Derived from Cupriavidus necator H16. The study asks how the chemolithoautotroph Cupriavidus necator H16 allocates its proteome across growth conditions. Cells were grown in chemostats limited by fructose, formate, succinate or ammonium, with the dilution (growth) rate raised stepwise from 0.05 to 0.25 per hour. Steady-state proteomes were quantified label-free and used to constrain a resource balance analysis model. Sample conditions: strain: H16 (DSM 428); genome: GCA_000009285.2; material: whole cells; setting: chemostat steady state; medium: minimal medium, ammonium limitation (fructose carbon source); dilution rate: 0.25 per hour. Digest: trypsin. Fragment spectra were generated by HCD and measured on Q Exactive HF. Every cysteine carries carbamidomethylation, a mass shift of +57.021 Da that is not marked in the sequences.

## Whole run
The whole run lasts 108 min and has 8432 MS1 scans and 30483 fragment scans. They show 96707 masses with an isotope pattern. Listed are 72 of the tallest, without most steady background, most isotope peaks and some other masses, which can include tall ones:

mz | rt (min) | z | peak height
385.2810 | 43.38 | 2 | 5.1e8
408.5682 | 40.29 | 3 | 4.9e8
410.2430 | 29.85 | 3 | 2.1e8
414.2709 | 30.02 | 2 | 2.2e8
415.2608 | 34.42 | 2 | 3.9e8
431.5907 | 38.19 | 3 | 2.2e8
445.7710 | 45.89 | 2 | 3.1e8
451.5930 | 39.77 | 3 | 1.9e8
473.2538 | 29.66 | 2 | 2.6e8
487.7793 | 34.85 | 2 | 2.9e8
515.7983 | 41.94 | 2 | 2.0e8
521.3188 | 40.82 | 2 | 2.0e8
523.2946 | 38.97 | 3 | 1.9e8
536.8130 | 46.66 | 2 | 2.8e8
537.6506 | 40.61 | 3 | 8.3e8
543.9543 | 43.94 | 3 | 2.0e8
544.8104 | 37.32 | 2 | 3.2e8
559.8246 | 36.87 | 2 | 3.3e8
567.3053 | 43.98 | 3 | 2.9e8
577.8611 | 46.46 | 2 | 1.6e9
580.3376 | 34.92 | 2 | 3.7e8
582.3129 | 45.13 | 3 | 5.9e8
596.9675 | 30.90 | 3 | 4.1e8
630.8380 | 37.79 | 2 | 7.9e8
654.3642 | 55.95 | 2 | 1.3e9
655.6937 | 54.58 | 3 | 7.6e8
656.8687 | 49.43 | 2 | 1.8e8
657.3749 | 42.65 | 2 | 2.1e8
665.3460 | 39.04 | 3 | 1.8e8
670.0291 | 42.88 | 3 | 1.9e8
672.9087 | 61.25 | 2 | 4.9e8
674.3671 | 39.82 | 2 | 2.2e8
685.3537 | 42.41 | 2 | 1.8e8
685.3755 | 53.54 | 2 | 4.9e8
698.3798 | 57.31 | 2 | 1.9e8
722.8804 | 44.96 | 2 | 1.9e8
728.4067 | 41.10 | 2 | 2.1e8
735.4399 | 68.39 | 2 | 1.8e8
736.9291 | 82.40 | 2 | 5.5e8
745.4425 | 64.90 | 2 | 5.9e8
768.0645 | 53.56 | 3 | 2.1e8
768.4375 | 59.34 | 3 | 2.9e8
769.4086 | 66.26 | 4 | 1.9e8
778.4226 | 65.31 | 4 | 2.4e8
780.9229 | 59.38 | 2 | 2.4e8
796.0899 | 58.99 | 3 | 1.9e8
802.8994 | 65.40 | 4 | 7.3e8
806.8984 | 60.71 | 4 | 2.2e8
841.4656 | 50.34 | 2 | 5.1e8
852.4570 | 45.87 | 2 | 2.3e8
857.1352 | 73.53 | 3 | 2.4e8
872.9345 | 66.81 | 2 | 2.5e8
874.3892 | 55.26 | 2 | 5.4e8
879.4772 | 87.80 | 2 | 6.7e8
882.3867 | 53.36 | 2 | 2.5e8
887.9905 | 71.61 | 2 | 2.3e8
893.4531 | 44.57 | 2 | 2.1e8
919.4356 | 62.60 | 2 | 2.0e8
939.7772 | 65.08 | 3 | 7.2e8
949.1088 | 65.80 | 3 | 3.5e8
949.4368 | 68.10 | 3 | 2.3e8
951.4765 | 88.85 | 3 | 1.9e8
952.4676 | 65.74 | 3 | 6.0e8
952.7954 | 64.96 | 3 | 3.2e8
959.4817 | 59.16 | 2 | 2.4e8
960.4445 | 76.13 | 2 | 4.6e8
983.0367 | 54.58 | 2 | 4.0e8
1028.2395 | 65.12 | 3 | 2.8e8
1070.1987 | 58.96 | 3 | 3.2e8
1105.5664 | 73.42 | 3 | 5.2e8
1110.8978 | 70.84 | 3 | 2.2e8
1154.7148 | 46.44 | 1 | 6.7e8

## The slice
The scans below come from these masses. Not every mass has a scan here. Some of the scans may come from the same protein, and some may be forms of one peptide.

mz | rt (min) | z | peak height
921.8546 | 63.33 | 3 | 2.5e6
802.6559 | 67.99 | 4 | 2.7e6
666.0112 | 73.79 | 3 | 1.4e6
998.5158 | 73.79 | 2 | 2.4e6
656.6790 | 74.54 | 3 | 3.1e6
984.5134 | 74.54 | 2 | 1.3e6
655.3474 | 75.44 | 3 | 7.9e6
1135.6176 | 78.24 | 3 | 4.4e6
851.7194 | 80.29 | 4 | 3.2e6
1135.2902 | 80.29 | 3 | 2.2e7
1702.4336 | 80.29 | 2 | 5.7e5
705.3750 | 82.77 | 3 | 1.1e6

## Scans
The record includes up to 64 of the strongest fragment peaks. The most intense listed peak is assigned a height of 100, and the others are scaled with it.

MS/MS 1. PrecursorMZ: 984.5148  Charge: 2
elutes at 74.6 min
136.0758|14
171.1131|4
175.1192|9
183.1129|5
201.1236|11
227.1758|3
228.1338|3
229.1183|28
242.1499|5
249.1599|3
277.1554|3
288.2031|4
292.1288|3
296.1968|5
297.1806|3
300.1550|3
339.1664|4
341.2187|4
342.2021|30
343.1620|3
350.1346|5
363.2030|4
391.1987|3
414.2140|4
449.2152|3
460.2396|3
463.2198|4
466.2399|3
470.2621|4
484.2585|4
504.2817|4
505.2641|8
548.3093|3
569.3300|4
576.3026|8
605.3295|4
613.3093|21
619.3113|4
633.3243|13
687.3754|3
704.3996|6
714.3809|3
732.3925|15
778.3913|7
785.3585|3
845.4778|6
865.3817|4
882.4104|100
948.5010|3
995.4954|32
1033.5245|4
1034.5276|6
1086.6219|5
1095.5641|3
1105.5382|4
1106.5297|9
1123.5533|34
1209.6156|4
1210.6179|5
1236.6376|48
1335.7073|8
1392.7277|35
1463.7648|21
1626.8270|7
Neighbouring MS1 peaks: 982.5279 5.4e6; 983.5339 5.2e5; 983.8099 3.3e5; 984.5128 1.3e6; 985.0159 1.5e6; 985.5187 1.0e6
Best match: DLLYAGVLQLPGDFW[Trp->Kynurenin]TR
Conf.: 90%
Also possible: none
Fragment matches:
136.0758|14 [Y immonium]
171.1131|4 [?]
175.1192|9 [y1]
183.1129|5 [?]
201.1236|11 [a2]
227.1758|3 [int(LL)]
228.1338|3 [int(AGV)]
229.1183|28 [b2]
242.1499|5 [int(LQ)]
249.1599|3 [int(LY-CO)]
277.1554|3 [int(LY)]
288.2031|4 [?]
292.1288|3 [int(W[Trp->Kynurenin]T)]
296.1968|5 [?]
297.1806|3 [?]
300.1550|3 [?]
339.1664|4 [?]
341.2187|4 [int(VLQ)]
342.2021|30 [b3]
343.1620|3 [?]
350.1346|5 [?]
363.2030|4 [?]
391.1987|3 [int(YAGV)]
414.2140|4 [?]
449.2152|3 [y3-NH3]
460.2396|3 [?]
463.2198|4 [?]
466.2399|3 [y3]
470.2621|4 [?]
484.2585|4 [?]
504.2817|4 [?]
505.2641|8 [b4]
548.3093|3 [a5]
569.3300|4 [?]
576.3026|8 [b5]
605.3295|4 [a6]
613.3093|21 [y4]
619.3113|4 [?]
633.3243|13 [b6]
687.3754|3 [?]
704.3996|6 [a7]
714.3809|3 [b7-H2O]
732.3925|15 [b7]
778.3913|7 [?]
785.3585|3 [y6]
845.4778|6 [b8]
865.3817|4 [y7-NH3]
882.4104|100 [y7]
948.5010|3 [?]
995.4954|32 [y8]
1033.5245|4 [?]
1034.5276|6 [?]
1086.6219|5 [b10]
1095.5641|3 [?]
1105.5382|4 [y9-H2O]
1106.5297|9 [y9-NH3]
1123.5533|34 [y9]
1209.6156|4 [?]
1210.6179|5 [?]
1236.6376|48 [y10]
1335.7073|8 [y11]
1392.7277|35 [y12]
1463.7648|21 [y13]
1626.8270|7 [y14]

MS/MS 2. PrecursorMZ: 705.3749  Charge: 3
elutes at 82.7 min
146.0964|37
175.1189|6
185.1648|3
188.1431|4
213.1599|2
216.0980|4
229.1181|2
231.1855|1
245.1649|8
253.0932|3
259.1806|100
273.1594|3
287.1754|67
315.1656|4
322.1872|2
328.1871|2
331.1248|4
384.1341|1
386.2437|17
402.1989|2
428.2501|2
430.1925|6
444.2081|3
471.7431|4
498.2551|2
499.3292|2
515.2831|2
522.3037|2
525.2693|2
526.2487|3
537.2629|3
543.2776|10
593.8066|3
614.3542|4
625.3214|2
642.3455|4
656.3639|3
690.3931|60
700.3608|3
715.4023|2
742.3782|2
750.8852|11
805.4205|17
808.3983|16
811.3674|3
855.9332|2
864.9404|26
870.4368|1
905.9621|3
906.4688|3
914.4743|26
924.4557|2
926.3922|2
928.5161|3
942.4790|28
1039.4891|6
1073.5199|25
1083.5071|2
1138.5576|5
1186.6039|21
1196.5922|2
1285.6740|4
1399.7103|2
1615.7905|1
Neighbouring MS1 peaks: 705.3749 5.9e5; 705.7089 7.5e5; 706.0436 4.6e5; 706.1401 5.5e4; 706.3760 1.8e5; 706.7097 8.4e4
Best match: [Delta:H(2)C(2)]-LFVLDTNVLMHDPASLFR
Conf.: 85%
Also possible: none
Fragment matches:
146.0964|37 [?]
175.1189|6 [y1]
185.1648|3 [int(VL-CO)]
188.1431|4 [?]
213.1599|2 [int(VL)]
216.0980|4 [int(TN)]
229.1181|2 [int(LD)]
231.1855|1 [?]
245.1649|8 [?]
253.0932|3 [int(HD)]
259.1806|100 [a2]
273.1594|3 [?]
287.1754|67 [b2]
315.1656|4 [int(TNV)]
322.1872|2 [y2]
328.1871|2 [int(VLD)]
331.1248|4 [int(DTN)]
384.1341|1 [int(MHD)]
386.2437|17 [b3]
402.1989|2 [?]
428.2501|2 [int(TNVL)]
430.1925|6 [int(DTNV)]
444.2081|3 [int(LDTN)]
471.7431|4 [y8^2+]
498.2551|2 [?]
499.3292|2 [b4]
515.2831|2 [?]
522.3037|2 [y4]
525.2693|2 [?]
526.2487|3 [?]
537.2629|3 [y9^2+]
543.2776|10 [?]
593.8066|3 [y10^2+]
614.3542|4 [b5]
625.3214|2 [?]
642.3455|4 [?]
656.3639|3 [?]
690.3931|60 [y6]
700.3608|3 [y12^2+]
715.4023|2 [b6]
742.3782|2 [y13-NH3^2+]
750.8852|11 [y13^2+]
805.4205|17 [y7]
808.3983|16 [y14^2+]
811.3674|3 [?]
855.9332|2 [y15-H2O^2+]
864.9404|26 [y15^2+]
870.4368|1 [?]
905.9621|3 [y16-NH3^2+]
906.4688|3 [y16-NH3^2+ isotope]
914.4743|26 [y16^2+]
924.4557|2 [?]
926.3922|2 [?]
928.5161|3 [b8]
942.4790|28 [y8]
1039.4891|6 [?]
1073.5199|25 [y9]
1083.5071|2 [?]
1138.5576|5 [?]
1186.6039|21 [y10]
1196.5922|2 [?]
1285.6740|4 [y11]
1399.7103|2 [y12]
1615.7905|1 [y14]

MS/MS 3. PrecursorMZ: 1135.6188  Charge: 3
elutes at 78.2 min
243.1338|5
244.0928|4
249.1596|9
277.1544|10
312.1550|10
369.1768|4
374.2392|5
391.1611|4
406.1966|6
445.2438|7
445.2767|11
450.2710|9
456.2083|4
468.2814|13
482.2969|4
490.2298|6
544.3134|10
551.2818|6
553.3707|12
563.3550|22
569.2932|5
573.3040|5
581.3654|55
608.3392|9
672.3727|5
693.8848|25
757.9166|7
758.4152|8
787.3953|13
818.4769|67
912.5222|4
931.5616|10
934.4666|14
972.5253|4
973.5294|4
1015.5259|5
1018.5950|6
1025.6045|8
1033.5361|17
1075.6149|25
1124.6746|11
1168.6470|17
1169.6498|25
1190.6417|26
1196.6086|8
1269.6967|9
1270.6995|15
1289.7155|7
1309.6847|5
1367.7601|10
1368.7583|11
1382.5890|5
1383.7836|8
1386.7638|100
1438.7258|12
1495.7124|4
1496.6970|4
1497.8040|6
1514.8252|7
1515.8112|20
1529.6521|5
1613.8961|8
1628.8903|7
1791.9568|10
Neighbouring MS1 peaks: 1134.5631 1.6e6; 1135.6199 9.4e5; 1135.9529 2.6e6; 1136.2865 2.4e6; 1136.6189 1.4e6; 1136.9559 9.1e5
Best match: LTGPLVPSFLVN[Deamidated]QFVYLEPVDGSLPLYAQVK
Conf.: 95%
Also possible: LTGPLVPSFLVNQ[Deamidated]FVYLEPVDGSLPLYAQVK (5%)
Positional isomers that this scan does not fully resolve.
Fragment matches (first sequence):
243.1338|5 [int(LE)]
244.0928|4 [int(N[Deamidated]Q)]
249.1596|9 [int(YL-CO)]
277.1544|10 [int(YL)]
312.1550|10 [int(PVD)]
369.1768|4 [int(PVDG)]
374.2392|5 [y3]
391.1611|4 [int(N[Deamidated]QF)]
406.1966|6 [int(YLE)]
445.2438|7 [int(PSFL)]
445.2767|11 [y4]
450.2710|9 [?]
456.2083|4 [int(PVDGS)]
468.2814|13 [?]
482.2969|4 [b5]
490.2298|6 [int(VN[Deamidated]QF)]
544.3134|10 [int(PSFLV)]
551.2818|6 [?]
553.3707|12 [a6]
563.3550|22 [b6-H2O]
569.2932|5 [int(PVDGSL)]
573.3040|5 [int(PLYAQ)]
581.3654|55 [b6]
608.3392|9 [y5]
672.3727|5 [int(PLYAQV)]
693.8848|25 [y13^2+]
757.9166|7 [?]
758.4152|8 [?]
787.3953|13 [?]
818.4769|67 [y7]
912.5222|4 [b9]
931.5616|10 [y8]
934.4666|14 [?]
972.5253|4 [?]
973.5294|4 [?]
1015.5259|5 [?]
1018.5950|6 [y9]
1025.6045|8 [b10]
1033.5361|17 [?]
1075.6149|25 [y10]
1124.6746|11 [b11]
1168.6470|17 [?]
1169.6498|25 [?]
1190.6417|26 [y11]
1196.6086|8 [?]
1269.6967|9 [?]
1270.6995|15 [?]
1289.7155|7 [y12]
1309.6847|5 [?]
1367.7601|10 [b13]
1368.7583|11 [y13-H2O]
1382.5890|5 [?]
1383.7836|8 [?]
1386.7638|100 [y13]
1438.7258|12 [?]
1495.7124|4 [?]
1496.6970|4 [?]
1497.8040|6 [b14-NH3]
1514.8252|7 [b14]
1515.8112|20 [y14]
1529.6521|5 [?]
1613.8961|8 [b15]
1628.8903|7 [y15]
1791.9568|10 [y16]

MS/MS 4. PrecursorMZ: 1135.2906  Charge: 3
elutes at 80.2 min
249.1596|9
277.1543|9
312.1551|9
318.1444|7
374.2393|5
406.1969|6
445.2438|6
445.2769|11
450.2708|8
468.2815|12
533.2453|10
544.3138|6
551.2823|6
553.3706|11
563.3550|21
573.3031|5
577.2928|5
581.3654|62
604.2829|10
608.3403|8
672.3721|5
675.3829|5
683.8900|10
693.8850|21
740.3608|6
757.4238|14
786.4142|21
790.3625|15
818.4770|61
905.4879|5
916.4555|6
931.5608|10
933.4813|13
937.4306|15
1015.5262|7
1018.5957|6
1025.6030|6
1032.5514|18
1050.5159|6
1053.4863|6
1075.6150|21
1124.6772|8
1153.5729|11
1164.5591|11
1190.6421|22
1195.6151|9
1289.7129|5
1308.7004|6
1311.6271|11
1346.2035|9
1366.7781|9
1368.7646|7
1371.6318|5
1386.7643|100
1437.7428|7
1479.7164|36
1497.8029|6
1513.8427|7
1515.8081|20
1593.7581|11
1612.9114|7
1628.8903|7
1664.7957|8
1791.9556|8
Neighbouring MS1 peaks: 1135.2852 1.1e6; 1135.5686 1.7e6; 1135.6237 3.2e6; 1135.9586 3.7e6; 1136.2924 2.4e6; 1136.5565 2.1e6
Relative to scan 3, the neutral mass is about 0.98 Da lighter. Shared peaks include scan 3's y10, y11, y12, y13, y13^2+, y14, y15 and y16. Moved by the same mass: that scan's b13 to 1366.7781, b14 to 1513.8427, b15 to 1612.9114.
Best match: LTGPLVPSFLVNQFVYLEPVDGSLPLYAQVK
Conf.: 90%
Also possible: LTGPVLPSFLVNQFVYLEPVDGSLPLYAQVK (5%)
The order of two neighbouring residues is in doubt.
Fragment matches (first sequence):
249.1596|9 [int(YL-CO)]
277.1543|9 [int(YL)]
312.1551|9 [int(PVD)]
318.1444|7 [?]
374.2393|5 [y3]
406.1969|6 [int(YLE)]
445.2438|6 [int(PSFL)]
445.2769|11 [y4]
450.2708|8 [?]
468.2815|12 [?]
533.2453|10 [?]
544.3138|6 [int(PSFLV)]
551.2823|6 [?]
553.3706|11 [a6]
563.3550|21 [b6-H2O]
573.3031|5 [int(PLYAQ)]
577.2928|5 [?]
581.3654|62 [b6]
604.2829|10 [?]
608.3403|8 [y5]
672.3721|5 [int(PLYAQV)]
675.3829|5 [?]
683.8900|10 [?]
693.8850|21 [y13^2+]
740.3608|6 [?]
757.4238|14 [?]
786.4142|21 [?]
790.3625|15 [?]
818.4770|61 [y7]
905.4879|5 [?]
916.4555|6 [?]
931.5608|10 [y8]
933.4813|13 [?]
937.4306|15 [?]
1015.5262|7 [?]
1018.5957|6 [y9]
1025.6030|6 [b10]
1032.5514|18 [?]
1050.5159|6 [?]
1053.4863|6 [?]
1075.6150|21 [y10]
1124.6772|8 [b11]
1153.5729|11 [?]
1164.5591|11 [?]
1190.6421|22 [y11]
1195.6151|9 [?]
1289.7129|5 [y12]
1308.7004|6 [?]
1311.6271|11 [?]
1346.2035|9 [?]
1366.7781|9 [b13]
1368.7646|7 [y13-H2O]
1371.6318|5 [?]
1386.7643|100 [y13]
1437.7428|7 [?]
1479.7164|36 [?]
1497.8029|6 [y14-H2O]
1513.8427|7 [b14]
1515.8081|20 [y14]
1593.7581|11 [?]
1612.9114|7 [b15]
1628.8903|7 [y15]
1664.7957|8 [?]
1791.9556|8 [y16]

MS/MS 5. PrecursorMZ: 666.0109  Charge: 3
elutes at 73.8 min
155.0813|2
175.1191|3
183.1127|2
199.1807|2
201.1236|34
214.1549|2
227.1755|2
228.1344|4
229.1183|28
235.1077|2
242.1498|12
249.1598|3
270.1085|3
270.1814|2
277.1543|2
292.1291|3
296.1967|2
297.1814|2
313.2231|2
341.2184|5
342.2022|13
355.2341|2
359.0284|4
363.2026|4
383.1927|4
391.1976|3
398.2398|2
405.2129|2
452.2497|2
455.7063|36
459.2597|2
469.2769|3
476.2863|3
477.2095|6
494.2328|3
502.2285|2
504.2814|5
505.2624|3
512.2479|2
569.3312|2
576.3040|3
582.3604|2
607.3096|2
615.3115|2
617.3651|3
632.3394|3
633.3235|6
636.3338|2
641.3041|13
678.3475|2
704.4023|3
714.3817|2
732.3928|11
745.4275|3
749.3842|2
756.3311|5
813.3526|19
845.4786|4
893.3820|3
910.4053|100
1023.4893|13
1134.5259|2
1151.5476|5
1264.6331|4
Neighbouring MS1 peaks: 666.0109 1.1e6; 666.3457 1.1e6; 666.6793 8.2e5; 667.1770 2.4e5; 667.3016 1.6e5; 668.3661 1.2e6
Compared with scan 1, the neutral mass is about 28.00 Da heavier. Recurring here: scan 1's b2, b3, b4, b5, b6, b7, b8 and y1. Shifted by that mass: scan 1's y3 to 494.2328, y4 to 641.3041, y6 to 813.3526, y7 to 910.4053, y8 to 1023.4893.
Best match: DLLYAGVLQLPGDFW[Dioxidation]TR
Conf.: 90%
Also possible: none
Fragment matches:
155.0813|2 [int(PG)]
175.1191|3 [y1]
183.1127|2 [?]
199.1807|2 [int(LL-CO)]
201.1236|34 [a2]
214.1549|2 [int(LQ-CO)]
227.1755|2 [int(LL)]
228.1344|4 [int(AGV)]
229.1183|28 [b2]
235.1077|2 [int(YA)]
242.1498|12 [int(LQ)]
249.1598|3 [int(LY-CO)]
270.1085|3 [int(PGD)]
270.1814|2 [int(GVL)]
277.1543|2 [int(LY)]
292.1291|3 [int(YAG)]
296.1967|2 [?]
297.1814|2 [?]
313.2231|2 [?]
341.2184|5 [int(VLQ)]
342.2022|13 [b3]
355.2341|2 [int(LQL)]
359.0284|4 [?]
363.2026|4 [?]
383.1927|4 [int(LPGD)]
391.1976|3 [int(YAGV)]
398.2398|2 [int(GVLQ)]
405.2129|2 [int(LYAG)]
452.2497|2 [?]
455.7063|36 [y7^2+]
459.2597|2 [?]
469.2769|3 [?]
476.2863|3 [?]
477.2095|6 [y3-NH3]
494.2328|3 [y3]
502.2285|2 [?]
504.2814|5 [?]
505.2624|3 [b4]
512.2479|2 [y8^2+]
569.3312|2 [?]
576.3040|3 [b5]
582.3604|2 [?]
607.3096|2 [?]
615.3115|2 [b6-H2O]
617.3651|3 [?]
632.3394|3 [?]
633.3235|6 [b6]
636.3338|2 [?]
641.3041|13 [y4]
678.3475|2 [?]
704.4023|3 [a7]
714.3817|2 [b7-H2O]
732.3928|11 [b7]
745.4275|3 [?]
749.3842|2 [?]
756.3311|5 [y5]
813.3526|19 [y6]
845.4786|4 [b8]
893.3820|3 [y7-NH3]
910.4053|100 [y7]
1023.4893|13 [y8]
1134.5259|2 [y9-NH3]
1151.5476|5 [y9]
1264.6331|4 [y10]

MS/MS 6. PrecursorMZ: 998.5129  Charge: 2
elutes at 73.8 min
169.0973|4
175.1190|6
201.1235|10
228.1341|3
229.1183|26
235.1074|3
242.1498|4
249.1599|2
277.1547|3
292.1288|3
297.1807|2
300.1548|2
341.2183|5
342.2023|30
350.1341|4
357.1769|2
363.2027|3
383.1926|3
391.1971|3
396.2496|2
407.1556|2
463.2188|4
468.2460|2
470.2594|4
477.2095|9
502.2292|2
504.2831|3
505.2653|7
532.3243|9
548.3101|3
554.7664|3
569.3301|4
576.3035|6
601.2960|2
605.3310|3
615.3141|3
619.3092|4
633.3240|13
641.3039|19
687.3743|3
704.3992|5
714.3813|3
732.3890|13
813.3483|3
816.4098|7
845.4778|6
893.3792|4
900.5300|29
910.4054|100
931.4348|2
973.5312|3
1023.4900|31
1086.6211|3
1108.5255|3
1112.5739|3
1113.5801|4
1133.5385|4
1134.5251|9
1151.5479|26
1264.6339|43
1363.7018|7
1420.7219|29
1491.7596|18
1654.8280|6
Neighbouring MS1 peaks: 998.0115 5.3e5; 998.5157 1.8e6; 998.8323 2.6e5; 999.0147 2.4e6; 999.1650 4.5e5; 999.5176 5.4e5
The same neutral mass as scan 5, at another charge and at about the same time. The peaks in common include scan 5's b8, y1, y4, y6, y7, y8, y9 and y10.
Best match: DLLYAGVLQLPGDFW[Dioxidation]TR
Conf.: 85%
Also possible: none
Fragment matches:
169.0973|4 [?]
175.1190|6 [y1]
201.1235|10 [a2]
228.1341|3 [int(AGV)]
229.1183|26 [b2]
235.1074|3 [int(YA)]
242.1498|4 [int(LQ)]
249.1599|2 [int(LY-CO)]
277.1547|3 [int(LY)]
292.1288|3 [int(YAG)]
297.1807|2 [?]
300.1548|2 [?]
341.2183|5 [int(VLQ)]
342.2023|30 [b3]
350.1341|4 [?]
357.1769|2 [?]
363.2027|3 [?]
383.1926|3 [int(LPGD)]
391.1971|3 [int(YAGV)]
396.2496|2 [?]
407.1556|2 [?]
463.2188|4 [?]
468.2460|2 [?]
470.2594|4 [?]
477.2095|9 [y3-NH3]
502.2292|2 [?]
504.2831|3 [?]
505.2653|7 [b4]
532.3243|9 [?]
548.3101|3 [a5]
554.7664|3 [?]
569.3301|4 [?]
576.3035|6 [b5]
601.2960|2 [?]
605.3310|3 [a6]
615.3141|3 [b6-H2O]
619.3092|4 [?]
633.3240|13 [b6]
641.3039|19 [y4]
687.3743|3 [?]
704.3992|5 [a7]
714.3813|3 [b7-H2O]
732.3890|13 [b7]
813.3483|3 [y6]
816.4098|7 [?]
845.4778|6 [b8]
893.3792|4 [y7-NH3]
900.5300|29 [?]
910.4054|100 [y7]
931.4348|2 [?]
973.5312|3 [b9]
1023.4900|31 [y8]
1086.6211|3 [b10]
1108.5255|3 [?]
1112.5739|3 [?]
1113.5801|4 [?]
1133.5385|4 [y9-H2O]
1134.5251|9 [y9-NH3]
1151.5479|26 [y9]
1264.6339|43 [y10]
1363.7018|7 [y11]
1420.7219|29 [y12]
1491.7596|18 [y13]
1654.8280|6 [y14]

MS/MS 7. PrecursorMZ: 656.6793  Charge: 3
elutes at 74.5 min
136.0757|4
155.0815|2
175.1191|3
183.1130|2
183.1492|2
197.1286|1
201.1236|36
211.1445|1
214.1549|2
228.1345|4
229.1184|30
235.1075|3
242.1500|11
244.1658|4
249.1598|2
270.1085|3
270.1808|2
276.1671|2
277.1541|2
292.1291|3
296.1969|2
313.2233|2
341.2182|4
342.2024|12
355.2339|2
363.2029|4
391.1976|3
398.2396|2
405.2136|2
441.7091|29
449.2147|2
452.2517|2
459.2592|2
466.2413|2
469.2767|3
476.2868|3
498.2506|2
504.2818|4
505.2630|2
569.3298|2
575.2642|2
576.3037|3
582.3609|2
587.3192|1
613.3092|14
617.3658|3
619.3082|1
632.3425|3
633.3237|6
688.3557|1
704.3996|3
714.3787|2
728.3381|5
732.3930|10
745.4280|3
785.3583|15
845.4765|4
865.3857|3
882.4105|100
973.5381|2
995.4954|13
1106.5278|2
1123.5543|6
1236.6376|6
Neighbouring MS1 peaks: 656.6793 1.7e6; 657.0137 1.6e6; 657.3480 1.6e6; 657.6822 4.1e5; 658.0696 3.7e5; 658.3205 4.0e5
Same neutral mass as scan 1, at another charge and at about the same time. Shared peaks include scan 1's y1, y3, y4, y6, y7, y8, y9 and y10.
Best match: DLLYAGVLQLPGDFW[Trp->Kynurenin]TR
Conf.: 90%
Also possible: none
Fragment matches:
136.0757|4 [Y immonium]
155.0815|2 [int(PG)]
175.1191|3 [y1]
183.1130|2 [?]
183.1492|2 [int(LP-CO)]
197.1286|1 [?]
201.1236|36 [a2]
211.1445|1 [int(LP)]
214.1549|2 [int(LQ-CO)]
228.1345|4 [int(AGV)]
229.1184|30 [b2]
235.1075|3 [int(YA)]
242.1500|11 [int(LQ)]
244.1658|4 [?]
249.1598|2 [int(LY-CO)]
270.1085|3 [int(PGD)]
270.1808|2 [int(GVL)]
276.1671|2 [y2]
277.1541|2 [int(LY)]
292.1291|3 [int(W[Trp->Kynurenin]T)]
296.1969|2 [?]
313.2233|2 [?]
341.2182|4 [int(VLQ)]
342.2024|12 [b3]
355.2339|2 [int(LQL)]
363.2029|4 [?]
391.1976|3 [int(YAGV)]
398.2396|2 [int(GVLQ)]
405.2136|2 [int(LYAG)]
441.7091|29 [y7^2+]
449.2147|2 [y3-NH3]
452.2517|2 [?]
459.2592|2 [?]
466.2413|2 [y3]
469.2767|3 [?]
476.2868|3 [?]
498.2506|2 [y8^2+]
504.2818|4 [?]
505.2630|2 [b4]
569.3298|2 [?]
575.2642|2 [?]
576.3037|3 [b5]
582.3609|2 [?]
587.3192|1 [?]
613.3092|14 [y4]
617.3658|3 [?]
619.3082|1 [?]
632.3425|3 [?]
633.3237|6 [b6]
688.3557|1 [y12-NH3^2+]
704.3996|3 [a7]
714.3787|2 [b7-H2O]
728.3381|5 [y5]
732.3930|10 [b7]
745.4280|3 [?]
785.3583|15 [y6]
845.4765|4 [b8]
865.3857|3 [y7-NH3]
882.4105|100 [y7]
973.5381|2 [b9]
995.4954|13 [y8]
1106.5278|2 [y9-NH3]
1123.5543|6 [y9]
1236.6376|6 [y10]

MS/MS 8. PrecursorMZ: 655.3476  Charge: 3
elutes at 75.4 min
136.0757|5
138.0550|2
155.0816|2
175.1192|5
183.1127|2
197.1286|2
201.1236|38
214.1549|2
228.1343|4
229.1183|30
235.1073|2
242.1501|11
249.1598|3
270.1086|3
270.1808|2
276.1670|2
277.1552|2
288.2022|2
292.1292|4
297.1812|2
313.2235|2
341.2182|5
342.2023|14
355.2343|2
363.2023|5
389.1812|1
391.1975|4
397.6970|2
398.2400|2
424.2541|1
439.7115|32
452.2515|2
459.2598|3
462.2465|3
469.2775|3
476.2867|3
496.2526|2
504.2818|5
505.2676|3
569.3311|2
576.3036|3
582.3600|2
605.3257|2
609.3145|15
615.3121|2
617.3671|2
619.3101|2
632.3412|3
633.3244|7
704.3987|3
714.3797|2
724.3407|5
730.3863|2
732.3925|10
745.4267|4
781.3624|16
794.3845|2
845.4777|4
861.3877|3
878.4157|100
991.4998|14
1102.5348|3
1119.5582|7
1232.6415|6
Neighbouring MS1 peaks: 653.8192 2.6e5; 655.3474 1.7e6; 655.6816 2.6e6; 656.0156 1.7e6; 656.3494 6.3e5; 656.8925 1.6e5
Compared with scan 1, this peptide measures about 3.99 Da lighter. Recurring here: scan 1's b2, b3, b4, b5, b6, b7, b8 and y1. Shifted by that mass: scan 1's y3 to 462.2465, y4 to 609.3145, y6 to 781.3624, y7 to 878.4157, y8 to 991.4998.
Best match: DLLYAGVLQLPGDFWTR
Conf.: 99%
Also possible: none
Fragment matches:
136.0757|5 [Y immonium]
138.0550|2 [?]
155.0816|2 [int(PG)]
175.1192|5 [y1]
183.1127|2 [?]
197.1286|2 [?]
201.1236|38 [a2]
214.1549|2 [int(LQ-CO)]
228.1343|4 [int(AGV)]
229.1183|30 [b2]
235.1073|2 [int(YA)]
242.1501|11 [int(LQ)]
249.1598|3 [int(LY-CO)]
270.1086|3 [int(PGD)]
270.1808|2 [int(GVL)]
276.1670|2 [y2]
277.1552|2 [int(LY)]
288.2022|2 [?]
292.1292|4 [int(YAG)]
297.1812|2 [?]
313.2235|2 [?]
341.2182|5 [int(VLQ)]
342.2023|14 [b3]
355.2343|2 [int(LQL)]
363.2023|5 [?]
389.1812|1 [?]
391.1975|4 [int(YAGV)]
397.6970|2 [?]
398.2400|2 [int(GVLQ)]
424.2541|1 [?]
439.7115|32 [y7^2+]
452.2515|2 [?]
459.2598|3 [?]
462.2465|3 [y3]
469.2775|3 [?]
476.2867|3 [?]
496.2526|2 [y8^2+]
504.2818|5 [?]
505.2676|3 [b4]
569.3311|2 [?]
576.3036|3 [b5]
582.3600|2 [?]
605.3257|2 [a6]
609.3145|15 [y4]
615.3121|2 [b6-H2O]
617.3671|2 [?]
619.3101|2 [?]
632.3412|3 [?]
633.3244|7 [b6]
704.3987|3 [a7]
714.3797|2 [b7-H2O]
724.3407|5 [y5]
730.3863|2 [y13^2+]
732.3925|10 [b7]
745.4267|4 [?]
781.3624|16 [y6]
794.3845|2 [?]
845.4777|4 [b8]
861.3877|3 [y7-NH3]
878.4157|100 [y7]
991.4998|14 [y8]
1102.5348|3 [y9-NH3]
1119.5582|7 [y9]
1232.6415|6 [y10]

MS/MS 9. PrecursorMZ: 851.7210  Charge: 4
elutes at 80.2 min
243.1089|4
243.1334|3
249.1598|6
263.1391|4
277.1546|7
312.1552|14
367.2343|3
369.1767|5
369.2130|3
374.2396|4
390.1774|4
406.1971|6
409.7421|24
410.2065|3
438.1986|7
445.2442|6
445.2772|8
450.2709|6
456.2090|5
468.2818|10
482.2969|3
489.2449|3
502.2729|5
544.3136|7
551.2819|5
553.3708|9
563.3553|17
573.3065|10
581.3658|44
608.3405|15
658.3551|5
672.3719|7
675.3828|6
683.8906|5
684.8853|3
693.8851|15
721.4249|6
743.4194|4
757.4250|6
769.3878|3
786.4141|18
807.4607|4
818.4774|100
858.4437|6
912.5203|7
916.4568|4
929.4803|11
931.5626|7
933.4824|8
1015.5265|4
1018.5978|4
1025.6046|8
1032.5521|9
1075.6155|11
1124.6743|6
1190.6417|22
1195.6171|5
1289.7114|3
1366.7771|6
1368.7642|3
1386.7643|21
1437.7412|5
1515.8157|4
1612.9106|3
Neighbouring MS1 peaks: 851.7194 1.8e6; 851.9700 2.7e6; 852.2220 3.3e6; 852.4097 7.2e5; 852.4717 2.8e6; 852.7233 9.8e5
The same neutral mass as scan 4, in a different charge state and at about the same time. Shared peaks include scan 4's y8, y9, y10, y11, y12, y13, y13^2+ and y14.
Best match: LTGPLVPSFLVNQFVYLEPVDGSLPLYAQVK
Conf.: 99%
Also possible: none
Fragment matches:
243.1089|4 [int(NQ)]
243.1334|3 [int(LE)]
249.1598|6 [int(YL-CO)]
263.1391|4 [int(VY)]
277.1546|7 [int(YL)]
312.1552|14 [int(PVD)]
367.2343|3 [int(GPLV)]
369.1767|5 [int(PVDG)]
369.2130|3 [b4]
374.2396|4 [y3]
390.1774|4 [int(NQF)]
406.1971|6 [int(YLE)]
409.7421|24 [y7^2+]
410.2065|3 [int(FVY)]
438.1986|7 [?]
445.2442|6 [int(PSFL)]
445.2772|8 [y4]
450.2709|6 [?]
456.2090|5 [int(PVDGS)]
468.2818|10 [?]
482.2969|3 [b5]
489.2449|3 [int(VNQF)]
502.2729|5 [?]
544.3136|7 [int(PSFLV)]
551.2819|5 [?]
553.3708|9 [a6]
563.3553|17 [b6-H2O]
573.3065|10 [int(PLYAQ)]
581.3658|44 [b6]
608.3405|15 [y5]
658.3551|5 [int(PSFLVN)]
672.3719|7 [int(PLYAQV)]
675.3828|6 [?]
683.8906|5 [?]
684.8853|3 [y13-H2O^2+]
693.8851|15 [y13^2+]
721.4249|6 [y6]
743.4194|4 [?]
757.4250|6 [?]
769.3878|3 [?]
786.4141|18 [?]
807.4607|4 [?]
818.4774|100 [y7]
858.4437|6 [?]
912.5203|7 [b9]
916.4568|4 [?]
929.4803|11 [?]
931.5626|7 [y8]
933.4824|8 [?]
1015.5265|4 [?]
1018.5978|4 [y9]
1025.6046|8 [b10]
1032.5521|9 [?]
1075.6155|11 [y10]
1124.6743|6 [b11]
1190.6417|22 [y11]
1195.6171|5 [?]
1289.7114|3 [y12]
1366.7771|6 [b13]
1368.7642|3 [y13-H2O]
1386.7643|21 [y13]
1437.7412|5 [?]
1515.8157|4 [y14]
1612.9106|3 [b15]

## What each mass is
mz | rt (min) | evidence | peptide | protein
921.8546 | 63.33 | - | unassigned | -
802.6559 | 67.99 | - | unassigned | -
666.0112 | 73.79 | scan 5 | DLLYAGVLQLPGDFW[Dioxidation]TR | PhoH family protein (Q0K9F4)
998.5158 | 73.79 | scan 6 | DLLYAGVLQLPGDFW[Dioxidation]TR | PhoH family protein (Q0K9F4)
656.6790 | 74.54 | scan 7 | DLLYAGVLQLPGDFW[Trp->Kynurenin]TR | PhoH family protein (Q0K9F4)
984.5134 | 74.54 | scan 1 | DLLYAGVLQLPGDFW[Trp->Kynurenin]TR | PhoH family protein (Q0K9F4)
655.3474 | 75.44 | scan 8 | DLLYAGVLQLPGDFWTR | PhoH family protein (Q0K9F4)
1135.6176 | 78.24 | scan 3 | LTGPLVPSFLVN[Deamidated]QFVYLEPVDGSLPLYAQVK (site uncertain) | PhoH family protein (Q0K9F4)
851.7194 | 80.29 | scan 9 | LTGPLVPSFLVNQFVYLEPVDGSLPLYAQVK | PhoH family protein (Q0K9F4)
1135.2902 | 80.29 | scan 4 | LTGPLVPSFLVNQFVYLEPVDGSLPLYAQVK | PhoH family protein (Q0K9F4)
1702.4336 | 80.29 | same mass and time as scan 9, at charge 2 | LTGPLVPSFLVNQFVYLEPVDGSLPLYAQVK | PhoH family protein (Q0K9F4)
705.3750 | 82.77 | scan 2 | [Delta:H(2)C(2)]-LFVLDTNVLMHDPASLFR | PhoH family protein (Q0K9F4)

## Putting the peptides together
- Scans 1, 2, 3, 4, 5, 6, 7, 8 and 9: 3 peptides of PhoH family protein (H16_A2270, Q0K9F4). These scans cover residues 107-124, 263-279 and 299-329 of its 567 residues.